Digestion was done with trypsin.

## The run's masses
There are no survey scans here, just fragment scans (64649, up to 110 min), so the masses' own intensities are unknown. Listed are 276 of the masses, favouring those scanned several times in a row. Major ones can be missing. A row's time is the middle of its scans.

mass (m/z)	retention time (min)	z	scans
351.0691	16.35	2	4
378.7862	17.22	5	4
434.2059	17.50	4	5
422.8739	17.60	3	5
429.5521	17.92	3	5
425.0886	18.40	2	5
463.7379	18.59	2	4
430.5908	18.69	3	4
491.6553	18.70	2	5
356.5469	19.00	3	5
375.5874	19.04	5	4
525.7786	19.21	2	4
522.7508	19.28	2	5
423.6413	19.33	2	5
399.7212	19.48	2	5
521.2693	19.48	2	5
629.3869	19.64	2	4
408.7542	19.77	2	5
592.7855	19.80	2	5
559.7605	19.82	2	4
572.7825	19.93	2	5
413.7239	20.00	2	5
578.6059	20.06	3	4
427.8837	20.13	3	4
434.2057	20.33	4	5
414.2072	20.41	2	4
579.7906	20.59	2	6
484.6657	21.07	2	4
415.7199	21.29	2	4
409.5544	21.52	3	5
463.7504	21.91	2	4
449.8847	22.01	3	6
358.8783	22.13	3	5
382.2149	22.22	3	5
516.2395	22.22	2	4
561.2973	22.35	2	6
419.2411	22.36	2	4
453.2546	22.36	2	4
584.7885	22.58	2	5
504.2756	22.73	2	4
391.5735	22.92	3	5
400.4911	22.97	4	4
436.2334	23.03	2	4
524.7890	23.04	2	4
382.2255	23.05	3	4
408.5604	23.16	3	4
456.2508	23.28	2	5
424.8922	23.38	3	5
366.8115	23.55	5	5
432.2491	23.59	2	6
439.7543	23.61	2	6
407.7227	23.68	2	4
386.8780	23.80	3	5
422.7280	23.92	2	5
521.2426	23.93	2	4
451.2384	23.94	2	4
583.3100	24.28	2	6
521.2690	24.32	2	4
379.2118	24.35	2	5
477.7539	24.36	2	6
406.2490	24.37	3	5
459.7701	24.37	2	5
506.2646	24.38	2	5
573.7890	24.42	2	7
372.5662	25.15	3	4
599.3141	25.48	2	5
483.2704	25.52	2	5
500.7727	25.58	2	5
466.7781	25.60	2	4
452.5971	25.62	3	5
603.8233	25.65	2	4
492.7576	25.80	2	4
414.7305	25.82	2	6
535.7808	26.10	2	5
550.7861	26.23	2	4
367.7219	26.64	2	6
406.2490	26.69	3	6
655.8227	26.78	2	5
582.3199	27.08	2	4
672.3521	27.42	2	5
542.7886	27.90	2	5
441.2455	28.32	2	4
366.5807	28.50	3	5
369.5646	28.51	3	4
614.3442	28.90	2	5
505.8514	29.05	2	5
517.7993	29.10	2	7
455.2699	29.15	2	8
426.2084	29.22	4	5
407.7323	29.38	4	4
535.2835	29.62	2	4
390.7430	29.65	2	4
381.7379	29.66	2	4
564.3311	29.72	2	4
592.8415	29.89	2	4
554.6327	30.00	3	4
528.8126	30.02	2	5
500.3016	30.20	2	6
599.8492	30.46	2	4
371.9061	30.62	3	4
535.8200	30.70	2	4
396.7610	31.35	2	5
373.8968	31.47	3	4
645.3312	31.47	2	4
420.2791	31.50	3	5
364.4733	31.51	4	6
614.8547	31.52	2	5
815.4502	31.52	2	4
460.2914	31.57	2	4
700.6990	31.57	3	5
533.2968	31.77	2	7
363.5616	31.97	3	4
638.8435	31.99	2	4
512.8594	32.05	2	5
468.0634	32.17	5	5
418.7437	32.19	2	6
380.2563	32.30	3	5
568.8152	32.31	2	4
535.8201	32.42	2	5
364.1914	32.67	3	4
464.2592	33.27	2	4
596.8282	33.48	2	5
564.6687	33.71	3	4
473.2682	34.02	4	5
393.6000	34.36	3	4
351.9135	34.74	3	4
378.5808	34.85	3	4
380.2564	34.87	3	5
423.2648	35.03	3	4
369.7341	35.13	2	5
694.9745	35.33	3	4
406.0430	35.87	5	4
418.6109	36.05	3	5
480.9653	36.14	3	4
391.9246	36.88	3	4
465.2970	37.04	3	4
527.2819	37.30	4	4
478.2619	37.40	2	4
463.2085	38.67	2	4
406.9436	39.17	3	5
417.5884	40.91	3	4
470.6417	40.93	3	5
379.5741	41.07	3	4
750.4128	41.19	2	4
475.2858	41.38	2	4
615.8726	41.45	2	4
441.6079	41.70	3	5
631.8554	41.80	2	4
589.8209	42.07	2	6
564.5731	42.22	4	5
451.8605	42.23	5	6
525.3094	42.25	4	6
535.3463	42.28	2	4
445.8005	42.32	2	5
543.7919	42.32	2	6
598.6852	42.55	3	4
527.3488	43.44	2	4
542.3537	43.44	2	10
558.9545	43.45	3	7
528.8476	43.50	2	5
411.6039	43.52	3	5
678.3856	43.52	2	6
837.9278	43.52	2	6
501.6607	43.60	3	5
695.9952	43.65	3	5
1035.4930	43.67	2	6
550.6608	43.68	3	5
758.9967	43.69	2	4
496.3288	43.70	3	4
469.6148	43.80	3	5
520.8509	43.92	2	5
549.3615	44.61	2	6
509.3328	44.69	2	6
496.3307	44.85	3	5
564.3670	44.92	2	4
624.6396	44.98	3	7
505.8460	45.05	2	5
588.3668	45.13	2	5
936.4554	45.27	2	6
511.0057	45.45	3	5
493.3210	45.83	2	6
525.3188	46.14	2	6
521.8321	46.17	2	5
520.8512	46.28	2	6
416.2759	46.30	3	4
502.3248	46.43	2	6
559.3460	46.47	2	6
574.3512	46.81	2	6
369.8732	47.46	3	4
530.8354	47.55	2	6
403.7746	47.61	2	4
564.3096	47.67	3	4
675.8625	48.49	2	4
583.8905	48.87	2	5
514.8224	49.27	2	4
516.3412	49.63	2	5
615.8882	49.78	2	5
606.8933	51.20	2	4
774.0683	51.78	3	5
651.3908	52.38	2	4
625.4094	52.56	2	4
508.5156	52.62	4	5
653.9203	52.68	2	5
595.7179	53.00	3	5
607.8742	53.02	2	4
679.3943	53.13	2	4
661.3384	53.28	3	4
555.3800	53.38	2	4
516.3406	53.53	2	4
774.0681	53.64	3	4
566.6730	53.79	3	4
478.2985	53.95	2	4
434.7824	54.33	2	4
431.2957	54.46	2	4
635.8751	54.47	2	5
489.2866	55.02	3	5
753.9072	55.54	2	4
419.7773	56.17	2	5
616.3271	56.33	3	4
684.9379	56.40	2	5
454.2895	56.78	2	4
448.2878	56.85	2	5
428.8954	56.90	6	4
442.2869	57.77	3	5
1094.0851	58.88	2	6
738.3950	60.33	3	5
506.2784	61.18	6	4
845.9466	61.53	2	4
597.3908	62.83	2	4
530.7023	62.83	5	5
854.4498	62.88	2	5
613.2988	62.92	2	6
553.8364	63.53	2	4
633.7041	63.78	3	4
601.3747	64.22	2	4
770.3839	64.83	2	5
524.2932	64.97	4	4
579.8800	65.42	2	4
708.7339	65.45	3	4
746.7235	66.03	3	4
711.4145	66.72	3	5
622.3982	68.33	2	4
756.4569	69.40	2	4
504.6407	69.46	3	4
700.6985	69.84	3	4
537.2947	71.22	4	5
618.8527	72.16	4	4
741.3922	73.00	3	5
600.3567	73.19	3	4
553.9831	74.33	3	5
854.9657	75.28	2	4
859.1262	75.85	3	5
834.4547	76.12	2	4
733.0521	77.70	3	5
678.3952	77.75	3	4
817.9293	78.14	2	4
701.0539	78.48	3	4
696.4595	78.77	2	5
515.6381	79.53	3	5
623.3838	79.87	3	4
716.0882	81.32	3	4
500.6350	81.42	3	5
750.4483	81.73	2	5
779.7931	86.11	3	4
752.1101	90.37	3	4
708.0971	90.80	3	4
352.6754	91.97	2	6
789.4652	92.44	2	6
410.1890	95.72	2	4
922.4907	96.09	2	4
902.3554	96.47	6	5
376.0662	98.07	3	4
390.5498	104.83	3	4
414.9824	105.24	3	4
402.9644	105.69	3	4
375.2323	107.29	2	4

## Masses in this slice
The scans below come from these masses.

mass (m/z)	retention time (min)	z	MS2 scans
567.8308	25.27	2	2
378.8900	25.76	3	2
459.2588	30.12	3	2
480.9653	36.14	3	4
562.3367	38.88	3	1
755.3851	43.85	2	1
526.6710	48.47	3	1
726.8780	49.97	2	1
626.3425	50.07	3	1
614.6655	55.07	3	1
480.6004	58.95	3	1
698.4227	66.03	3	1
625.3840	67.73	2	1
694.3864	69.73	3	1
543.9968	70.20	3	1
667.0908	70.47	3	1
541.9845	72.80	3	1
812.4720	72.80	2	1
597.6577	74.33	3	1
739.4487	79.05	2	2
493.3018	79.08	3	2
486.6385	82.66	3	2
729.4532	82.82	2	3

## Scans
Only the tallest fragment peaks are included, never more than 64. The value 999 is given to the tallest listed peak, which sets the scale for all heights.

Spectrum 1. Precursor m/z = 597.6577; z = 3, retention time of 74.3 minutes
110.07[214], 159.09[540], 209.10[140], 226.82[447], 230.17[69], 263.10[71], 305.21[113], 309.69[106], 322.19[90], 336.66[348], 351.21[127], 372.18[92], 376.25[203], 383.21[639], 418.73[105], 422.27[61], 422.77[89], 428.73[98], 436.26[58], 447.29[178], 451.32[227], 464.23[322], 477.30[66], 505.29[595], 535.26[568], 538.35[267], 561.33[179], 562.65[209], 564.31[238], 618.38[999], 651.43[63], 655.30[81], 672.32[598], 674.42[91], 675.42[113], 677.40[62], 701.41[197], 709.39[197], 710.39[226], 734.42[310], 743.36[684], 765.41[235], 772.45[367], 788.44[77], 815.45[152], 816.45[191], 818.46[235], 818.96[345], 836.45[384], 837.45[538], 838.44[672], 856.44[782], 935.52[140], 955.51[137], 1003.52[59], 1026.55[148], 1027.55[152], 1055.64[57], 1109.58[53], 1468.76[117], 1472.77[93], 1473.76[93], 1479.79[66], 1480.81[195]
Peptide call: [+304.2071]-AELM[+15.9949]AVLAHAGMTR
Posterior probability: 0.99
Interpreted peaks: 618.38 b3; 856.44 y8; 743.36 y7; 672.32 y6; 505.29 b2; 535.26 y5; 836.45 b5; 772.45 b5-CH4SO; 336.66 y6++; 464.23 y4; 765.41 b4; 110.07 H immonium; 376.25 b1; 701.41 b4-CH4SO; 1027.55 y10 isotope; 1026.55 y10; 209.10 int(AH); 935.52 b6; 955.51 y9; 305.21 whole tag; 428.73 y8++; 372.18 y7++; 322.19 int(LAH); 655.30 y6-NH3; 477.30 a2; 1055.64 b8-CH4SO; 1109.58 y11-CH4SO

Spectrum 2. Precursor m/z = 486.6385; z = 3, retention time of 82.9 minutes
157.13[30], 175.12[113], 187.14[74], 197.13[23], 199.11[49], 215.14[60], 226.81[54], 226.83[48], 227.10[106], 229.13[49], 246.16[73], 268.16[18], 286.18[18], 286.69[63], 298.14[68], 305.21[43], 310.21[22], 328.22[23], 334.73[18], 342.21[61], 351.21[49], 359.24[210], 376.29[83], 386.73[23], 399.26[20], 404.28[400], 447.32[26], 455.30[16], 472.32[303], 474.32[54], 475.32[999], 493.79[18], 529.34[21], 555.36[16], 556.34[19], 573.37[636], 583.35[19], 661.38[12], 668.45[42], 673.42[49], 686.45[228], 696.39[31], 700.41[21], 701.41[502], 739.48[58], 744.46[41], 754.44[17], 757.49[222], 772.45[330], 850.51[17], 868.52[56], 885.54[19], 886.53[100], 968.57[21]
Peptide call: [+304.2071]-VAPEALTLLAR
Posterior probability: 0.99
Interpreted peaks: 475.32 b2; 573.37 y5; 701.41 b4; 404.28 b1; 772.45 b5; 472.32 y4; 686.45 y6; 757.49 y7; 359.24 y3; 175.12 y1; 227.10 int(PE); 886.53 y8; 376.29 a1; 187.14 int(LT-CO); 246.16 y2; 298.14 int(APE); 342.21 y3-NH3; 215.14 int(LT); 739.48 y7-H2O; 868.52 y8-H2O; 229.13 y2-NH3; 673.42 a4; 199.11 int(PE-CO); 305.21 whole tag; 668.45 y6-H2O; 744.46 a5; 447.32 a2; 197.13 int(LT-H2O); 328.22 int(LTL); 310.21 int(LTL-H2O); 968.57 b7-H2O; 399.26 int(ALTL); 885.54 b6; 556.34 y5-NH3; 268.16 int(ALT-H2O); 286.18 int(ALT); 334.73 y6-H2O++; 754.44 b5-H2O; 455.30 y4-NH3; 555.36 y5-H2O

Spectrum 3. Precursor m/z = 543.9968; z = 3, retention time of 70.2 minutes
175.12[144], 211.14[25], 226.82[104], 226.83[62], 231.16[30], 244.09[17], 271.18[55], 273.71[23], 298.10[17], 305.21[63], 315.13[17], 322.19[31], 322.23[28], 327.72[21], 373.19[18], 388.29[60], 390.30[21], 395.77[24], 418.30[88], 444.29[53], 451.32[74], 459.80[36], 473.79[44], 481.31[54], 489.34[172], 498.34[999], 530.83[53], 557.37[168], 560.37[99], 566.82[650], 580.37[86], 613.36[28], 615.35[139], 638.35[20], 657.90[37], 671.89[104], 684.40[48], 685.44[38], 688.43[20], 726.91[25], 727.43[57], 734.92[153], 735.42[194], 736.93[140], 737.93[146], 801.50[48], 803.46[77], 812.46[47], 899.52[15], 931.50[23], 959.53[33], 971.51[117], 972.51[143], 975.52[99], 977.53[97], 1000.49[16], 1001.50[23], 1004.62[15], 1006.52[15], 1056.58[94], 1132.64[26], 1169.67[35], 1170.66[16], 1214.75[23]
Peptide call: [+304.2071]-RLPFQADPILR
Posterior probability: 0.99
Interpreted peaks: 498.34 y4; 566.82 b7++; 557.37 b2-NH3; 175.12 y1; 615.35 b8++; 671.89 b9++; 1056.58 y9; 305.21 whole tag; 271.18 y2-NH3; 481.31 y4-NH3; 684.40 y6; 801.50 b4-NH3; 812.46 y7; 473.79 b5++; 1169.67 y10; 959.53 y8; 231.16 b1++; 613.36 y5; 1132.64 b7; 211.14 int(LP); 327.72 b3-NH3++; 373.19 int(PFQ); 315.13 int(QAD)

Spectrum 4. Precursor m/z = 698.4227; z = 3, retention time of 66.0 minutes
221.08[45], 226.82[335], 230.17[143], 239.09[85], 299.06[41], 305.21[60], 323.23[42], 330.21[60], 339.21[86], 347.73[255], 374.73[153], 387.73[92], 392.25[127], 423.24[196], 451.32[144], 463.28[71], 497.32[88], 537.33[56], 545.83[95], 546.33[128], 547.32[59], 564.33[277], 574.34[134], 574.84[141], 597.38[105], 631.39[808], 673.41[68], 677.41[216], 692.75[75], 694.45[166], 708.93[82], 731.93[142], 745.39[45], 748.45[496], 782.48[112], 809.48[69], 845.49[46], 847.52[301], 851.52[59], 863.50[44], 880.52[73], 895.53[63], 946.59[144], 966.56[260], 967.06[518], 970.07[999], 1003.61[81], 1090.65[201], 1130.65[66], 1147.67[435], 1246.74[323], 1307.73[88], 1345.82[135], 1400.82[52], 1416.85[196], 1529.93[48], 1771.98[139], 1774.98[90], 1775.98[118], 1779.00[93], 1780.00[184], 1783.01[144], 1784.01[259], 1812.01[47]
Peptide call: [+304.2071]-SATIAVVGPLADSK[+304.2071]R
Posterior probability: 0.99
Interpreted peaks: 748.45 b5; 1147.67 y8; 1246.74 y9; 847.52 b6; 564.33 b3; 347.73 y3++; 677.41 b4; 1090.65 y7; 1416.85 y11; 694.45 y3; 946.59 b7; 574.84 y8++ isotope; 1345.82 y10; 574.34 y8++; 546.33 y7++ isotope; 392.25 b1; 545.83 y7++; 708.93 y11++; 1003.61 b8; 692.75 precursor-NH3+++; 880.52 y5; 463.28 b2; 809.48 y4; 673.41 y10++; 1130.65 y8-NH3; 305.21 whole tag; 851.52 y14++; 1529.93 y12; 863.50 y5-NH3

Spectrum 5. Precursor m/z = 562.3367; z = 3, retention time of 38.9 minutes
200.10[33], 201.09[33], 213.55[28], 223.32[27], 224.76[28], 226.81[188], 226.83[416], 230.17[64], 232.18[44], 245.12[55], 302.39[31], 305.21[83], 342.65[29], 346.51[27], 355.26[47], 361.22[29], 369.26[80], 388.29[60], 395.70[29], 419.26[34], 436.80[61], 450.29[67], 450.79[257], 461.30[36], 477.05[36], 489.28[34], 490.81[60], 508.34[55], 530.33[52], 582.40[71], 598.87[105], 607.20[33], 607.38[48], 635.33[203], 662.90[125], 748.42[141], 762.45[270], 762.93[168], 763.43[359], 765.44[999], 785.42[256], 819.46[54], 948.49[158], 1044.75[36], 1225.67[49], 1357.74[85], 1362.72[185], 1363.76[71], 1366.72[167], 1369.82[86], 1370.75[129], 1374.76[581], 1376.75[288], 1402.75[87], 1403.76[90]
Peptide call: [+304.2071]-K[+304.2071]YPQAQVSR
Posterior probability: 0.50
Interpreted peaks: 450.79 b2++; 785.42 y7; 948.49 y8; 662.90 b6++; 598.87 b5++; 305.21 whole tag; 369.26 b1++; 490.81 b3-NH3++; 245.12 y2-NH3; 489.28 y4; 361.22 y3

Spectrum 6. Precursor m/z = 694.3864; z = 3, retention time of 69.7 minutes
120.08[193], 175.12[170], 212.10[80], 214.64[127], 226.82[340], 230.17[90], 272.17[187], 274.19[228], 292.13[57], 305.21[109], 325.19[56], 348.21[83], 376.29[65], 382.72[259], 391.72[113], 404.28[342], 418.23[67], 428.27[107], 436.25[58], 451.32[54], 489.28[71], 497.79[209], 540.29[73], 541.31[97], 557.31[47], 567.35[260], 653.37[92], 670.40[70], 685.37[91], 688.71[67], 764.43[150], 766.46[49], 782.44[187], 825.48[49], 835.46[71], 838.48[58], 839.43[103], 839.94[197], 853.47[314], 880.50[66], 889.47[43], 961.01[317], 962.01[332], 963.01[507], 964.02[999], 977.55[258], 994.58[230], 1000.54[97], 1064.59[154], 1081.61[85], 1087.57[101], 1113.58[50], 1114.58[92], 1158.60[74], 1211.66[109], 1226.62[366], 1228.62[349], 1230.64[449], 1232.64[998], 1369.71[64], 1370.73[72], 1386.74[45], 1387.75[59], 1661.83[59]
Peptide call: [+304.2071]-VYQSAFSPNLLERPR
Posterior probability: 0.99
Interpreted peaks: 404.28 b1; 853.47 b5; 567.35 b2; 977.55 y8-NH3; 994.58 y8; 497.79 y8++; 839.94 y14++ isotope; 120.08 F immonium; 272.17 y2; 782.44 b4; 175.12 y1; 1064.59 y9-NH3; 764.43 b4-H2O; 214.64 y3++; 1211.66 y10-NH3; 305.21 whole tag; 428.27 y3; 839.43 y14++; 1087.57 b7; 1000.54 b6; 541.31 y9++; 653.37 y5-NH3; 1081.61 y9; 540.29 y4-NH3; 835.46 b5-H2O; 489.28 y8-NH3++; 670.40 y5; 688.71 precursor-NH3+++; 880.50 y7-NH3; 376.29 a1; 1387.75 y12 isotope; 325.19 int(PNL); 825.48 a5; 766.46 y6-NH3; 557.31 y4; 1386.74 y12

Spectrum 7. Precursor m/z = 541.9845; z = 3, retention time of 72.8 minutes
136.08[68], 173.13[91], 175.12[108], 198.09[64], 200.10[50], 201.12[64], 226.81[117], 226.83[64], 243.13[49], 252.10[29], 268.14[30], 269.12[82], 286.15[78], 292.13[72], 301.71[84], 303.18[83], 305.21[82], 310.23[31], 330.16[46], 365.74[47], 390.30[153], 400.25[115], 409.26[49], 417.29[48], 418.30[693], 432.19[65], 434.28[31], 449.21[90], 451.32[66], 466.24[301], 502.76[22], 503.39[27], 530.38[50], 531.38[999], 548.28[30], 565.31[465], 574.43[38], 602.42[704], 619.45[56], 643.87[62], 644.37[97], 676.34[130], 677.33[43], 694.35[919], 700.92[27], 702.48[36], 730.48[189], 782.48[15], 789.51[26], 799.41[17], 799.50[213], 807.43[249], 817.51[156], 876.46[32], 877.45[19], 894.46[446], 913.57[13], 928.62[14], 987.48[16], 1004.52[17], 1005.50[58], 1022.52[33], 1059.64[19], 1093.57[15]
Peptide call: [+304.2071]-ILAQSIEVYQR
Posterior probability: 0.99
Interpreted peaks: 531.38 b2; 694.35 y5; 602.42 b3; 418.30 b1; 565.31 y4; 894.46 y7; 466.24 y3; 807.43 y6; 799.50 b5-H2O; 730.48 b4; 817.51 b5; 390.30 a1; 676.34 y5-H2O; 175.12 y1; 173.13 int(SI-CO); 449.21 y3-NH3; 303.18 y2; 305.21 whole tag; 286.15 y2-NH3; 292.13 int(YQ); 136.08 Y immonium; 201.12 int(SI); 1005.50 y8-NH3; 200.10 int(AQ); 243.13 int(IE); 330.16 int(SIE); 574.43 a3; 702.48 a4; 1022.52 y8; 876.46 y7-H2O; 548.28 y4-NH3; 503.39 a2; 789.51 a5; 502.76 y8-H2O++; 1059.64 b7; 1004.52 y8-H2O; 1093.57 y9; 913.57 b6-NH3

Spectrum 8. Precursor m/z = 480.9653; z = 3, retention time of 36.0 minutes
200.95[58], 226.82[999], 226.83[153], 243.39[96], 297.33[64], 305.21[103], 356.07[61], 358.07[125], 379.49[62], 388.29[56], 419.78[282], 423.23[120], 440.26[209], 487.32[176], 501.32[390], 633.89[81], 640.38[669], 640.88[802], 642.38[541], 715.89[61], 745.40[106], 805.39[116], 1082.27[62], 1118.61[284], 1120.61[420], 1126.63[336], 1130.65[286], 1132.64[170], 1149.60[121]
Peptide call: [+304.2071]-TK[+304.2071]YPPAR
Posterior probability: 0.45
Interpreted peaks: 501.32 b3++; 419.78 b2++; 440.26 y4; 423.23 y4-NH3; 305.21 whole tag; 633.89 b6++

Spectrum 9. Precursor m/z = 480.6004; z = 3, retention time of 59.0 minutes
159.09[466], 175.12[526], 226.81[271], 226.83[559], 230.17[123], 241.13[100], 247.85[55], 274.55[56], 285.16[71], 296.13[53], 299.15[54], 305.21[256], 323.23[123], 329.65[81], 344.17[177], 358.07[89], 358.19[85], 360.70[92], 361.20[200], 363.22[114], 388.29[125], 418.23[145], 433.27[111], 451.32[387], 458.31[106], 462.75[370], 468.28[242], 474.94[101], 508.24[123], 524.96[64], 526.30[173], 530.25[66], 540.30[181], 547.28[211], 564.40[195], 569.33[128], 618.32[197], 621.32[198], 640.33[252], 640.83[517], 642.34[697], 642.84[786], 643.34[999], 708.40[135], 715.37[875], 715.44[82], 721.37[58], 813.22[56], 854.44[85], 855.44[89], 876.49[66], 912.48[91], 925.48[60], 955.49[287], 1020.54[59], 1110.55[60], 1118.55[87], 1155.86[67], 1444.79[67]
Peptide call: [+304.2071]-YTRPAWWR
Posterior probability: 0.99
Interpreted peaks: 715.37 y5; 175.12 y1; 159.09 W immonium; 955.49 y7-NH3; 305.21 whole tag; 468.28 b1; 547.28 y3; 361.20 y2; 618.32 y4; 540.30 b6++; 344.17 y2-NH3; 708.40 b3-NH3; 569.33 b2; 363.22 b3++; 855.44 y6-NH3 isotope; 854.44 y6-NH3; 358.19 y5++; 876.49 b5-NH3; 530.25 y3-NH3

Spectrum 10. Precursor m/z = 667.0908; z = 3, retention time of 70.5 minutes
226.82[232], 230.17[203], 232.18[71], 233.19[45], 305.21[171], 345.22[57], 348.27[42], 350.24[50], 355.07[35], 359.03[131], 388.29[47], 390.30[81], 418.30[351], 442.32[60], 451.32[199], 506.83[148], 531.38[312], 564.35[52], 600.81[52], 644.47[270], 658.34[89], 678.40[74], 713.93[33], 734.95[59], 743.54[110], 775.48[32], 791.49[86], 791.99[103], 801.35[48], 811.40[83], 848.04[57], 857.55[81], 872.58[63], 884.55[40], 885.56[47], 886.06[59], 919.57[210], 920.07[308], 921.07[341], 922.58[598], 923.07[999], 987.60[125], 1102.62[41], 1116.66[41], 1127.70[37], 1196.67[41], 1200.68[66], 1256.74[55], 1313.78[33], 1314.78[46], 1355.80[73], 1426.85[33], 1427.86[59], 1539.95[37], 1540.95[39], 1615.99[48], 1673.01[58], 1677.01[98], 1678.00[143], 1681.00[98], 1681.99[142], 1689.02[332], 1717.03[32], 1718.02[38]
Peptide call: [+304.2071]-LLIVEDEK[+304.2071]K[+304.2071]
Posterior probability: 0.50
Close rivals: [+304.2071]-ILIVEDEK[+304.2071]K[+304.2071] (confidence 0.50)
Interpreted peaks (first sequence): 418.30 b1; 531.38 b2; 644.47 b3; 451.32 y1; 305.21 whole tag; 506.83 y3++; 987.60 b6; 743.54 b4; 791.99 y8++ isotope; 791.49 y8++; 390.30 a1; 678.40 y6++; 1355.80 y6; 872.58 b5; 442.32 y2++; 734.95 y7++; 1256.74 y5; 564.35 y4++; 1116.66 b7; 1127.70 y4

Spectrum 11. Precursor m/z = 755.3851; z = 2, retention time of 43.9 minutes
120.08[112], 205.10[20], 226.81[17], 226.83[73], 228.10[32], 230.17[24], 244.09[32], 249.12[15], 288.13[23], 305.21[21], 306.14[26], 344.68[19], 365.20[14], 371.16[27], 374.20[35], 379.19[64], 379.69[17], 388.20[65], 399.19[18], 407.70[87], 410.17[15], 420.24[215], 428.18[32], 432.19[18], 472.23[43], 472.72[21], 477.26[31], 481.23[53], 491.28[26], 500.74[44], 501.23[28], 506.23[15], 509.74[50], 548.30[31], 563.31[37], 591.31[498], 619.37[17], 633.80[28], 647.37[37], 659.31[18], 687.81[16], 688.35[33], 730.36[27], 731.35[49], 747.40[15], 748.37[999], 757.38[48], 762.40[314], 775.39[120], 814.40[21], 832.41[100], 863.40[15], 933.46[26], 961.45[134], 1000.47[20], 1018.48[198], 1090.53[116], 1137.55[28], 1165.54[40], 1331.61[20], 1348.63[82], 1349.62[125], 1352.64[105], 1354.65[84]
Peptide call: [+304.2071]-DAGVDPQGSGFR
Posterior probability: 0.90
Interpreted peaks: 748.37 y7; 762.40 b5; 420.24 b1; 1090.53 y11; 120.08 F immonium; 731.35 y7-NH3; 647.37 b4; 548.30 b3; 730.36 y7-H2O; 491.28 b2; 305.21 whole tag; 205.10 int(GF); 619.37 a4; 863.40 y8; 506.23 y5-NH3

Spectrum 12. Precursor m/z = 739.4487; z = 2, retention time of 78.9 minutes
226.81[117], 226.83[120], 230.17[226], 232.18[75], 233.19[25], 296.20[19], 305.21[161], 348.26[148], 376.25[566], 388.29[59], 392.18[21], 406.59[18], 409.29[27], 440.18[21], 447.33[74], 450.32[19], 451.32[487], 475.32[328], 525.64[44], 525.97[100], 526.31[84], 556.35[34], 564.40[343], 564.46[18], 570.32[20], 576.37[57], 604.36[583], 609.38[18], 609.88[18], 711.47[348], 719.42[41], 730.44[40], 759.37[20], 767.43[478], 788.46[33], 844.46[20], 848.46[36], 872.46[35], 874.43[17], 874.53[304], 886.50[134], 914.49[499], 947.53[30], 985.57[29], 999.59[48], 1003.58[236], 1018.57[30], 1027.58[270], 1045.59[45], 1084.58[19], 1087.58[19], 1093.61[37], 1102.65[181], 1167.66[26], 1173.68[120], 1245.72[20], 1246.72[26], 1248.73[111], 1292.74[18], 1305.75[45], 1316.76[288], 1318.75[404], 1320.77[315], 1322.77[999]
Peptide call: [+304.2071]-AVEYFLK[+304.2071]
Posterior probability: 0.99
Interpreted peaks: 604.36 b3; 376.25 b1; 914.49 b5; 451.32 y1; 767.43 b4; 711.47 y3; 564.40 y2; 475.32 b2; 874.53 y4; 1027.58 b6; 1003.58 y5; 1102.65 y6; 305.21 whole tag; 348.26 a1; 886.50 a5; 447.33 a2; 576.37 a3; 999.59 a6; 730.44 precursor-H2O++; 985.57 y5-H2O; 440.18 int(EYF); 392.18 int(VEY)

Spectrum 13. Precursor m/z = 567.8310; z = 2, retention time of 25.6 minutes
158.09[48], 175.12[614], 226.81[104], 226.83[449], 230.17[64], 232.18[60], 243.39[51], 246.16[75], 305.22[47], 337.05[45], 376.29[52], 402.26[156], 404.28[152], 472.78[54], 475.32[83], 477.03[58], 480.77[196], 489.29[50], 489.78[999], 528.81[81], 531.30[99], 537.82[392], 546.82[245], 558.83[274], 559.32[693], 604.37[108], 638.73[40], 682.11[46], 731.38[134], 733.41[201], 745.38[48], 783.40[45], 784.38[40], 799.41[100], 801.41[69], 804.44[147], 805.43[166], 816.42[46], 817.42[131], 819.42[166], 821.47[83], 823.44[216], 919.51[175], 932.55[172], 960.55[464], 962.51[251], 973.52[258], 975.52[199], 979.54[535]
Peptide call: [+304.2071]-VAEEARR
Posterior probability: 0.99
Interpreted peaks: 559.32 precursor-NH3++; 175.12 y1; 960.55 b6; 558.83 precursor-H2O++; 733.41 b4; 480.77 b6++; 932.55 a6; 402.26 y3; 404.28 b1; 804.44 b5; 731.38 y6; 604.37 b3; 531.30 y4; 475.32 b2; 376.29 a1; 158.09 y1-NH3; 305.22 whole tag

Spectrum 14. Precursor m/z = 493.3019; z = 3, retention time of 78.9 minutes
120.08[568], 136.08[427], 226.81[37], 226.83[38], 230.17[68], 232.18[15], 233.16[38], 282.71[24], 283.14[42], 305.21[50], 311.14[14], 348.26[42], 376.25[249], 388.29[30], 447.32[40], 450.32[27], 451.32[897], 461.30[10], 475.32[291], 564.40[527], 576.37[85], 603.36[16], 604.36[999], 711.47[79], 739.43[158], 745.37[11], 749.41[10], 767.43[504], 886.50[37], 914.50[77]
Same neutral mass as scan 12, at another charge and at about the same time. The peaks in common include scan 12's b1, b2, b3, b4, b5, y1, y2 and y3.
Peptide call: [+304.2071]-AVEYFLK[+304.2071]
Posterior probability: 0.99
Interpreted peaks: 604.36 b3; 451.32 y1; 120.08 F immonium; 564.40 y2; 767.43 b4; 136.08 Y immonium; 475.32 b2; 376.25 b1; 739.43 a4; 576.37 a3; 711.47 y3; 914.50 b5; 305.21 whole tag; 283.14 int(YF-CO); 348.26 a1; 447.32 a2; 886.50 a5; 282.71 y2++; 311.14 int(YF); 749.41 b4-H2O

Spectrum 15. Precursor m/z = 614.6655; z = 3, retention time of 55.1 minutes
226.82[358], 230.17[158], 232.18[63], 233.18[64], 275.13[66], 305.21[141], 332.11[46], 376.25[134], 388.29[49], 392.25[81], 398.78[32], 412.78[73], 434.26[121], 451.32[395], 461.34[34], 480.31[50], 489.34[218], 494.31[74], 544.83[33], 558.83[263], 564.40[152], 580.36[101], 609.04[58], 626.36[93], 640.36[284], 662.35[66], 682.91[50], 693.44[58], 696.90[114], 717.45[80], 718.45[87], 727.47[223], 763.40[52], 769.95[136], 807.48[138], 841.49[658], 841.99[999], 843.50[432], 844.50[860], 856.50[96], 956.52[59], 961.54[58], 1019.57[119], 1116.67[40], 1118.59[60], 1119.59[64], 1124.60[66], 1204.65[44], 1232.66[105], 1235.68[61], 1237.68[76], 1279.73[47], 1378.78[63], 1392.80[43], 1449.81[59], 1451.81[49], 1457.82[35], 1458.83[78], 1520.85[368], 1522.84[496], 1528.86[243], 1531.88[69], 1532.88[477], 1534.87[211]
Peptide call: [+304.2071]-EPMTEEQLEK[+304.2071]
Posterior probability: 0.90
Interpreted peaks: 451.32 y1; 305.21 whole tag; 434.26 b1; 580.36 y2; 662.35 b3; 693.44 y3; 763.40 b4

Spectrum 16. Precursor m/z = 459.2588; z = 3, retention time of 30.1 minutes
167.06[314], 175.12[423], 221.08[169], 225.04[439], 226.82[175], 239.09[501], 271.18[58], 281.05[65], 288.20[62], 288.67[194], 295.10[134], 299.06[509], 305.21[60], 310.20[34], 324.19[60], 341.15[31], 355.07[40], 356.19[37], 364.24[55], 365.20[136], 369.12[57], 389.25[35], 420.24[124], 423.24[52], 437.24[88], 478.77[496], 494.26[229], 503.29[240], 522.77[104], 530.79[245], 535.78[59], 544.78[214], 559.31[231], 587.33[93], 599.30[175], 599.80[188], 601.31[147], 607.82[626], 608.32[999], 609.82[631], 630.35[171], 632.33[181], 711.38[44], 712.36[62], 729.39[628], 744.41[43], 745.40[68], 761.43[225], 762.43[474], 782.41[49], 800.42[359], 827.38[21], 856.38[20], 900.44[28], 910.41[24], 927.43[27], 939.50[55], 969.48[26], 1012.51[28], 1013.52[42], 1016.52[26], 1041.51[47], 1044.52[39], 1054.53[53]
Peptide call: [+304.2071]-DRAPENTLR
Posterior probability: 0.99
Interpreted peaks: 729.39 y6; 478.77 y8++; 175.12 y1; 800.42 y7; 503.29 y4; 559.31 b2-NH3; 494.26 b6++; 544.78 b7++; 288.67 b2++; 632.33 y5; 630.35 b3-NH3; 365.20 y6++; 420.24 b1; 437.24 b5++; 288.20 y2; 712.36 y6-NH3; 324.19 b3++; 305.21 whole tag; 535.78 b7-H2O++; 271.18 y2-NH3; 939.50 y8-NH3; 782.41 y7-H2O; 711.38 y6-H2O; 356.19 y6-H2O++; 389.25 y3; 341.15 int(PEN)

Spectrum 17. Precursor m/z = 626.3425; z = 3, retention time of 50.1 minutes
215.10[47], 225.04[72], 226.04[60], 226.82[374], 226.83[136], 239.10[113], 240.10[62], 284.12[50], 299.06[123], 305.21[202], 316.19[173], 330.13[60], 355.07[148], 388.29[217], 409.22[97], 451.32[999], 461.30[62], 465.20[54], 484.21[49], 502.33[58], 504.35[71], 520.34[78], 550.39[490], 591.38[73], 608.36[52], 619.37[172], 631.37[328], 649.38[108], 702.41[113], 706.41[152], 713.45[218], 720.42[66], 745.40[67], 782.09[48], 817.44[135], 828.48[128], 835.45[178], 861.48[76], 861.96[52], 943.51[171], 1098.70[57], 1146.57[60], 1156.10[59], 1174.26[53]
Peptide call: ESK[+304.2071]ADVDDYVK[+304.2071]
Posterior probability: 0.99
Interpreted peaks: 451.32 y1; 550.39 y2; 631.37 b3-H2O; 713.45 y3; 305.21 whole tag; 835.45 b5; 316.19 b3-H2O++; 619.37 int(K[+304.2071]AD); 943.51 y5; 706.41 int(SK[+304.2071]AD); 817.44 b5-H2O; 828.48 y4; 702.41 b4-H2O; 649.38 b3; 409.22 b5-H2O++; 520.34 int(SK[+304.2071]); 591.38 int(SK[+304.2071]A); 504.35 int(K[+304.2071]A); 720.42 b4; 1146.57 b8-H2O; 330.13 int(DVD); 502.33 int(SK[+304.2071]-H2O); 215.10 int(DV)

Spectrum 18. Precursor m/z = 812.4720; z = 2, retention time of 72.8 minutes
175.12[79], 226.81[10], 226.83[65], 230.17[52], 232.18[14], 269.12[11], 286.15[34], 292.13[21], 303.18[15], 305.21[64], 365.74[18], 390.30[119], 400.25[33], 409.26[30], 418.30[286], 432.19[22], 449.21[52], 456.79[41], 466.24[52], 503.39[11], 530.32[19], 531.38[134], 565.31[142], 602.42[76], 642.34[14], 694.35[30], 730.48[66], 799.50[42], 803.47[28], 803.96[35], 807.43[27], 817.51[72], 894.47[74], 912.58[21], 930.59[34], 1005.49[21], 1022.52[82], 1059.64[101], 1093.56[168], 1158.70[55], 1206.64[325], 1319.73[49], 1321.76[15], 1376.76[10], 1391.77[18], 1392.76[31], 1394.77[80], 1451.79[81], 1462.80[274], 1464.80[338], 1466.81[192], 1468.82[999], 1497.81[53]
The same neutral mass as scan 7, at another charge and at about the same time. The peaks in common include that scan's y2, y3, y4, y5, y6, y7, y8 and y9.
Peptide call: [+304.2071]-ILAQSIEVYQR
Posterior probability: 0.99
Interpreted peaks: 1206.64 y10; 418.30 b1; 1093.56 y9; 565.31 y4; 531.38 b2; 390.30 a1; 1059.64 b7; 1022.52 y8; 175.12 y1; 602.42 b3; 894.47 y7; 817.51 b5; 730.48 b4; 305.21 whole tag; 1158.70 b8; 449.21 y3-NH3; 466.24 y3; 799.50 b5-H2O; 803.96 precursor-NH3++; 286.15 y2-NH3; 930.59 b6; 694.35 y5; 803.47 precursor-H2O++; 807.43 y6; 912.58 b6-H2O; 292.13 int(YQ); 1005.49 y8-NH3; 303.18 y2; 1321.76 b9; 503.39 a2

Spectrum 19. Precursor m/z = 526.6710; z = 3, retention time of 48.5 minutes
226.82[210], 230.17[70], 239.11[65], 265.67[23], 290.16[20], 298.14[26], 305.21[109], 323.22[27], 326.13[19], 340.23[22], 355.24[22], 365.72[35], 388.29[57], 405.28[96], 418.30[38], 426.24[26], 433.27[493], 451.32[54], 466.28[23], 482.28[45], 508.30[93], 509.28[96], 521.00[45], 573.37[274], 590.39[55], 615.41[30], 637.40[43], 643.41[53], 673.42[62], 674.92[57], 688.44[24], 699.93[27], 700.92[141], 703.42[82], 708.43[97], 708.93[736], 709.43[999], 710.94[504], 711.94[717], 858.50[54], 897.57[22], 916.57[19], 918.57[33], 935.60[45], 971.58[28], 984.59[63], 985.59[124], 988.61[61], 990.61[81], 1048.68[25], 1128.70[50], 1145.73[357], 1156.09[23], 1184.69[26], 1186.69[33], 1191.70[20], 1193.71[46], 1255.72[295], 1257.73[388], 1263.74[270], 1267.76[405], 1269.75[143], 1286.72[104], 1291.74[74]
Peptide call: [+304.2071]-QPLSQIK[+304.2071]R
Posterior probability: 0.99
Interpreted peaks: 433.27 b1; 1145.73 y7; 573.37 y7++; 305.21 whole tag; 405.28 a1; 590.39 y2-NH3; 858.50 b5; 643.41 b3; 1128.70 y7-NH3; 935.60 y5; 521.00 precursor-NH3+++; 918.57 y5-NH3; 615.41 a3; 971.58 b6; 1048.68 y6

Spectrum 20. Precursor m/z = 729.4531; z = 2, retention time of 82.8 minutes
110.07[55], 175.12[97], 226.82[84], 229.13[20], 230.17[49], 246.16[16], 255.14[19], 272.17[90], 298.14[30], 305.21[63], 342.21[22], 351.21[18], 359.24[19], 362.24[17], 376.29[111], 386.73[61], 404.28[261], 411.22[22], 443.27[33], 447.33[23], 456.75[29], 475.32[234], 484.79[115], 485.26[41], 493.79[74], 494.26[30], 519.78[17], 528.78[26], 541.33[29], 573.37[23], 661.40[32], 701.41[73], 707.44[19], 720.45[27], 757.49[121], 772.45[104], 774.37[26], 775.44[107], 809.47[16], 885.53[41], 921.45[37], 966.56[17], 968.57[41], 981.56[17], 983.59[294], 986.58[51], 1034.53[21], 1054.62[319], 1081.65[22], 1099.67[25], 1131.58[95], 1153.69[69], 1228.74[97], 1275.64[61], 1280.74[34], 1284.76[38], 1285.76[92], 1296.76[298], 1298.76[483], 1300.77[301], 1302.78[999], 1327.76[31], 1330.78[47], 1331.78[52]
The same neutral mass as scan 2, at another charge and at about the same time. The peaks in common include that scan's b4, b5, b6, y1, y2, y3, y5 and y7.
Peptide call: [+304.2071]-VAPEALTLLAR
Posterior probability: 0.99
Interpreted peaks: 1054.62 y10; 983.59 y9; 404.28 b1; 475.32 b2; 757.49 y7; 376.29 a1; 772.45 b5; 175.12 y1; 701.41 b4; 305.21 whole tag; 986.58 b7; 968.57 b7-H2O; 885.53 b6; 298.14 int(APE); 720.45 precursor-H2O++; 1099.67 b8; 573.37 y5; 447.33 a2; 342.21 y3-NH3; 411.22 int(PEAL); 1081.65 b8-H2O; 229.13 y2-NH3; 359.24 y3; 966.56 y9-NH3; 246.16 y2
Another precursor seems to contribute: [+304.2071]-GIWNHGSPLFMEIEPR/3 at m/z 729.72, with 272.17 y2; 661.40 b3; 775.44 b4; 921.45 y7; 1034.53 y8; 1131.58 y9; 1275.64 y11

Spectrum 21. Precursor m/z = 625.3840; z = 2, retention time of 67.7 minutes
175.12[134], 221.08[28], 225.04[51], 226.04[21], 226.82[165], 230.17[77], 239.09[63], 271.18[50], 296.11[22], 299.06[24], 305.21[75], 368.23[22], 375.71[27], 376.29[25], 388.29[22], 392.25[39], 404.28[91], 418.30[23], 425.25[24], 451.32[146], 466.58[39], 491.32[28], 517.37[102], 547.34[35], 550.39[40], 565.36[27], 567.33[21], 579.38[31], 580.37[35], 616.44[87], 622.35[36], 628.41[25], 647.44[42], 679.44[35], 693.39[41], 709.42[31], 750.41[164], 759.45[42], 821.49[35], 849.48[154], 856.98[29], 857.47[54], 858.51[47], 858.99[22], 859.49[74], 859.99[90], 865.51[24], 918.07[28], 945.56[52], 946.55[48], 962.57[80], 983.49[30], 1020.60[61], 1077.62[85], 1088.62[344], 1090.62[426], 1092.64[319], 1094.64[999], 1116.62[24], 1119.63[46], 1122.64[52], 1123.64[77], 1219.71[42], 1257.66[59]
Peptide call: [+304.2071]-SVMAGVIIR
Posterior probability: 0.99
Interpreted peaks: 750.41 b5; 849.48 b6; 175.12 y1; 962.57 b7; 305.21 whole tag; 271.18 y2-NH3; 759.45 y7; 693.39 b4; 392.25 b1; 622.35 b3; 821.49 a6; 491.32 b2; 628.41 y6

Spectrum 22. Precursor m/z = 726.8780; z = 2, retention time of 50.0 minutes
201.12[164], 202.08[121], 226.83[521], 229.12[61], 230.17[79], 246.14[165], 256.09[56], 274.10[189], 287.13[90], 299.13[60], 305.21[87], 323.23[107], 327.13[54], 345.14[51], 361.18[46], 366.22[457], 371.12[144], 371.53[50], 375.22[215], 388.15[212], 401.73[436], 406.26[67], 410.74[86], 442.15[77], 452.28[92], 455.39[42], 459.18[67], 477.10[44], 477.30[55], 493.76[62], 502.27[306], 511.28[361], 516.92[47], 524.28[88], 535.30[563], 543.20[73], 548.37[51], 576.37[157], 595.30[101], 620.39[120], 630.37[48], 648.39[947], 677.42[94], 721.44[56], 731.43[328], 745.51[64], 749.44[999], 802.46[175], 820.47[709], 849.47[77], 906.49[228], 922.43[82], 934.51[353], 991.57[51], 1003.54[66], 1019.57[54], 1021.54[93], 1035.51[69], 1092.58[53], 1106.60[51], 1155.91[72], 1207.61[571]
Peptide call: [+304.2071]-TEITANSADIN
Posterior probability: 0.99
Interpreted peaks: 749.44 b4; 648.39 b3; 820.47 b5; 1207.61 b9; 535.30 b2; 934.51 b6; 731.43 b4-H2O; 388.15 int(NSAD); 274.10 int(SAD); 802.46 b5-H2O; 246.14 y2; 202.08 int(NS); 620.39 a3; 1021.54 b7; 287.13 int(TAN); 305.21 whole tag; 406.26 b1; 1003.54 b7-H2O; 229.12 y2-NH3; 256.09 int(SAD-H2O); 721.44 a4; 1092.58 b8

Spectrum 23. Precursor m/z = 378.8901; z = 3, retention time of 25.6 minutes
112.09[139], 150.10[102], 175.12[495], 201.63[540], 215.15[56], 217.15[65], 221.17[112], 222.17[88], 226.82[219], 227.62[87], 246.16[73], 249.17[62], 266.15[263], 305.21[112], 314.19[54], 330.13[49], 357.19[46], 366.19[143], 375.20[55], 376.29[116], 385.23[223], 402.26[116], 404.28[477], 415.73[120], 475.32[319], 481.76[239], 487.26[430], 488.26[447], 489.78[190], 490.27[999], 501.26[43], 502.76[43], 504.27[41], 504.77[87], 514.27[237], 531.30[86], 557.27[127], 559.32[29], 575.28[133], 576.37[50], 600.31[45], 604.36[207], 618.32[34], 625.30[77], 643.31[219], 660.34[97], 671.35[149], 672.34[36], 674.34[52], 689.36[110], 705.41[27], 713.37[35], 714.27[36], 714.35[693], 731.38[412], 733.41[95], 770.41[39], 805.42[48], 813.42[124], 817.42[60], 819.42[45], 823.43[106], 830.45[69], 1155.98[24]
Same neutral mass as scan 13, at another charge and at about the same time. The peaks in common include scan 13's b1, b2, b3, b4, y1, y3, y4 and y6.
Peptide call: [+304.2071]-VAEEARR
Posterior probability: 0.99
Interpreted peaks: 714.35 y6-NH3; 201.63 y3++; 175.12 y1; 404.28 b1; 731.38 y6; 475.32 b2; 266.15 y4++; 514.27 y4-NH3; 385.23 y3-NH3; 643.31 y5-NH3; 604.36 b3; 366.19 y6++; 112.09 R-NH3 immonium; 402.26 y3; 376.29 a1; 305.21 whole tag; 660.34 y5; 733.41 b4; 531.30 y4; 314.19 y2-NH3; 576.37 a3; 330.13 int(AEE); 357.19 y6-H2O++; 713.37 y6-H2O; 705.41 a4

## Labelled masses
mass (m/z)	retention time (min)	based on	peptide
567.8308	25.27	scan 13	[+304.2071]-VAEEARR
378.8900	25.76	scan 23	[+304.2071]-VAEEARR
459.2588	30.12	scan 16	[+304.2071]-DRAPENTLR
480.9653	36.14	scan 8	[+304.2071]-TK[+304.2071]YPPAR (only a guess)
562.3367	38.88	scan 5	[+304.2071]-K[+304.2071]YPQAQVSR (uncertain)
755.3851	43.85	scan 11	[+304.2071]-DAGVDPQGSGFR
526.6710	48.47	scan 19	[+304.2071]-QPLSQIK[+304.2071]R
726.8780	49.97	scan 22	[+304.2071]-TEITANSADIN
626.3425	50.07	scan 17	ESK[+304.2071]ADVDDYVK[+304.2071]
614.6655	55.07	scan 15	[+304.2071]-EPMTEEQLEK[+304.2071]
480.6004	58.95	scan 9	[+304.2071]-YTRPAWWR
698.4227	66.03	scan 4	[+304.2071]-SATIAVVGPLADSK[+304.2071]R
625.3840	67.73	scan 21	[+304.2071]-SVMAGVIIR
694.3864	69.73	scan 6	[+304.2071]-VYQSAFSPNLLERPR
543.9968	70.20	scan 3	[+304.2071]-RLPFQADPILR
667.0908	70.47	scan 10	[+304.2071]-LLIVEDEK[+304.2071]K[+304.2071] (I or L uncertain)
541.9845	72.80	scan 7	[+304.2071]-ILAQSIEVYQR
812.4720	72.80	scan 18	[+304.2071]-ILAQSIEVYQR
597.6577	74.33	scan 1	[+304.2071]-AELM[+15.9949]AVLAHAGMTR
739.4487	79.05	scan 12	[+304.2071]-AVEYFLK[+304.2071]
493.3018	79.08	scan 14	[+304.2071]-AVEYFLK[+304.2071]
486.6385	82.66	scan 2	[+304.2071]-VAPEALTLLAR
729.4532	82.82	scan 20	[+304.2071]-VAPEALTLLAR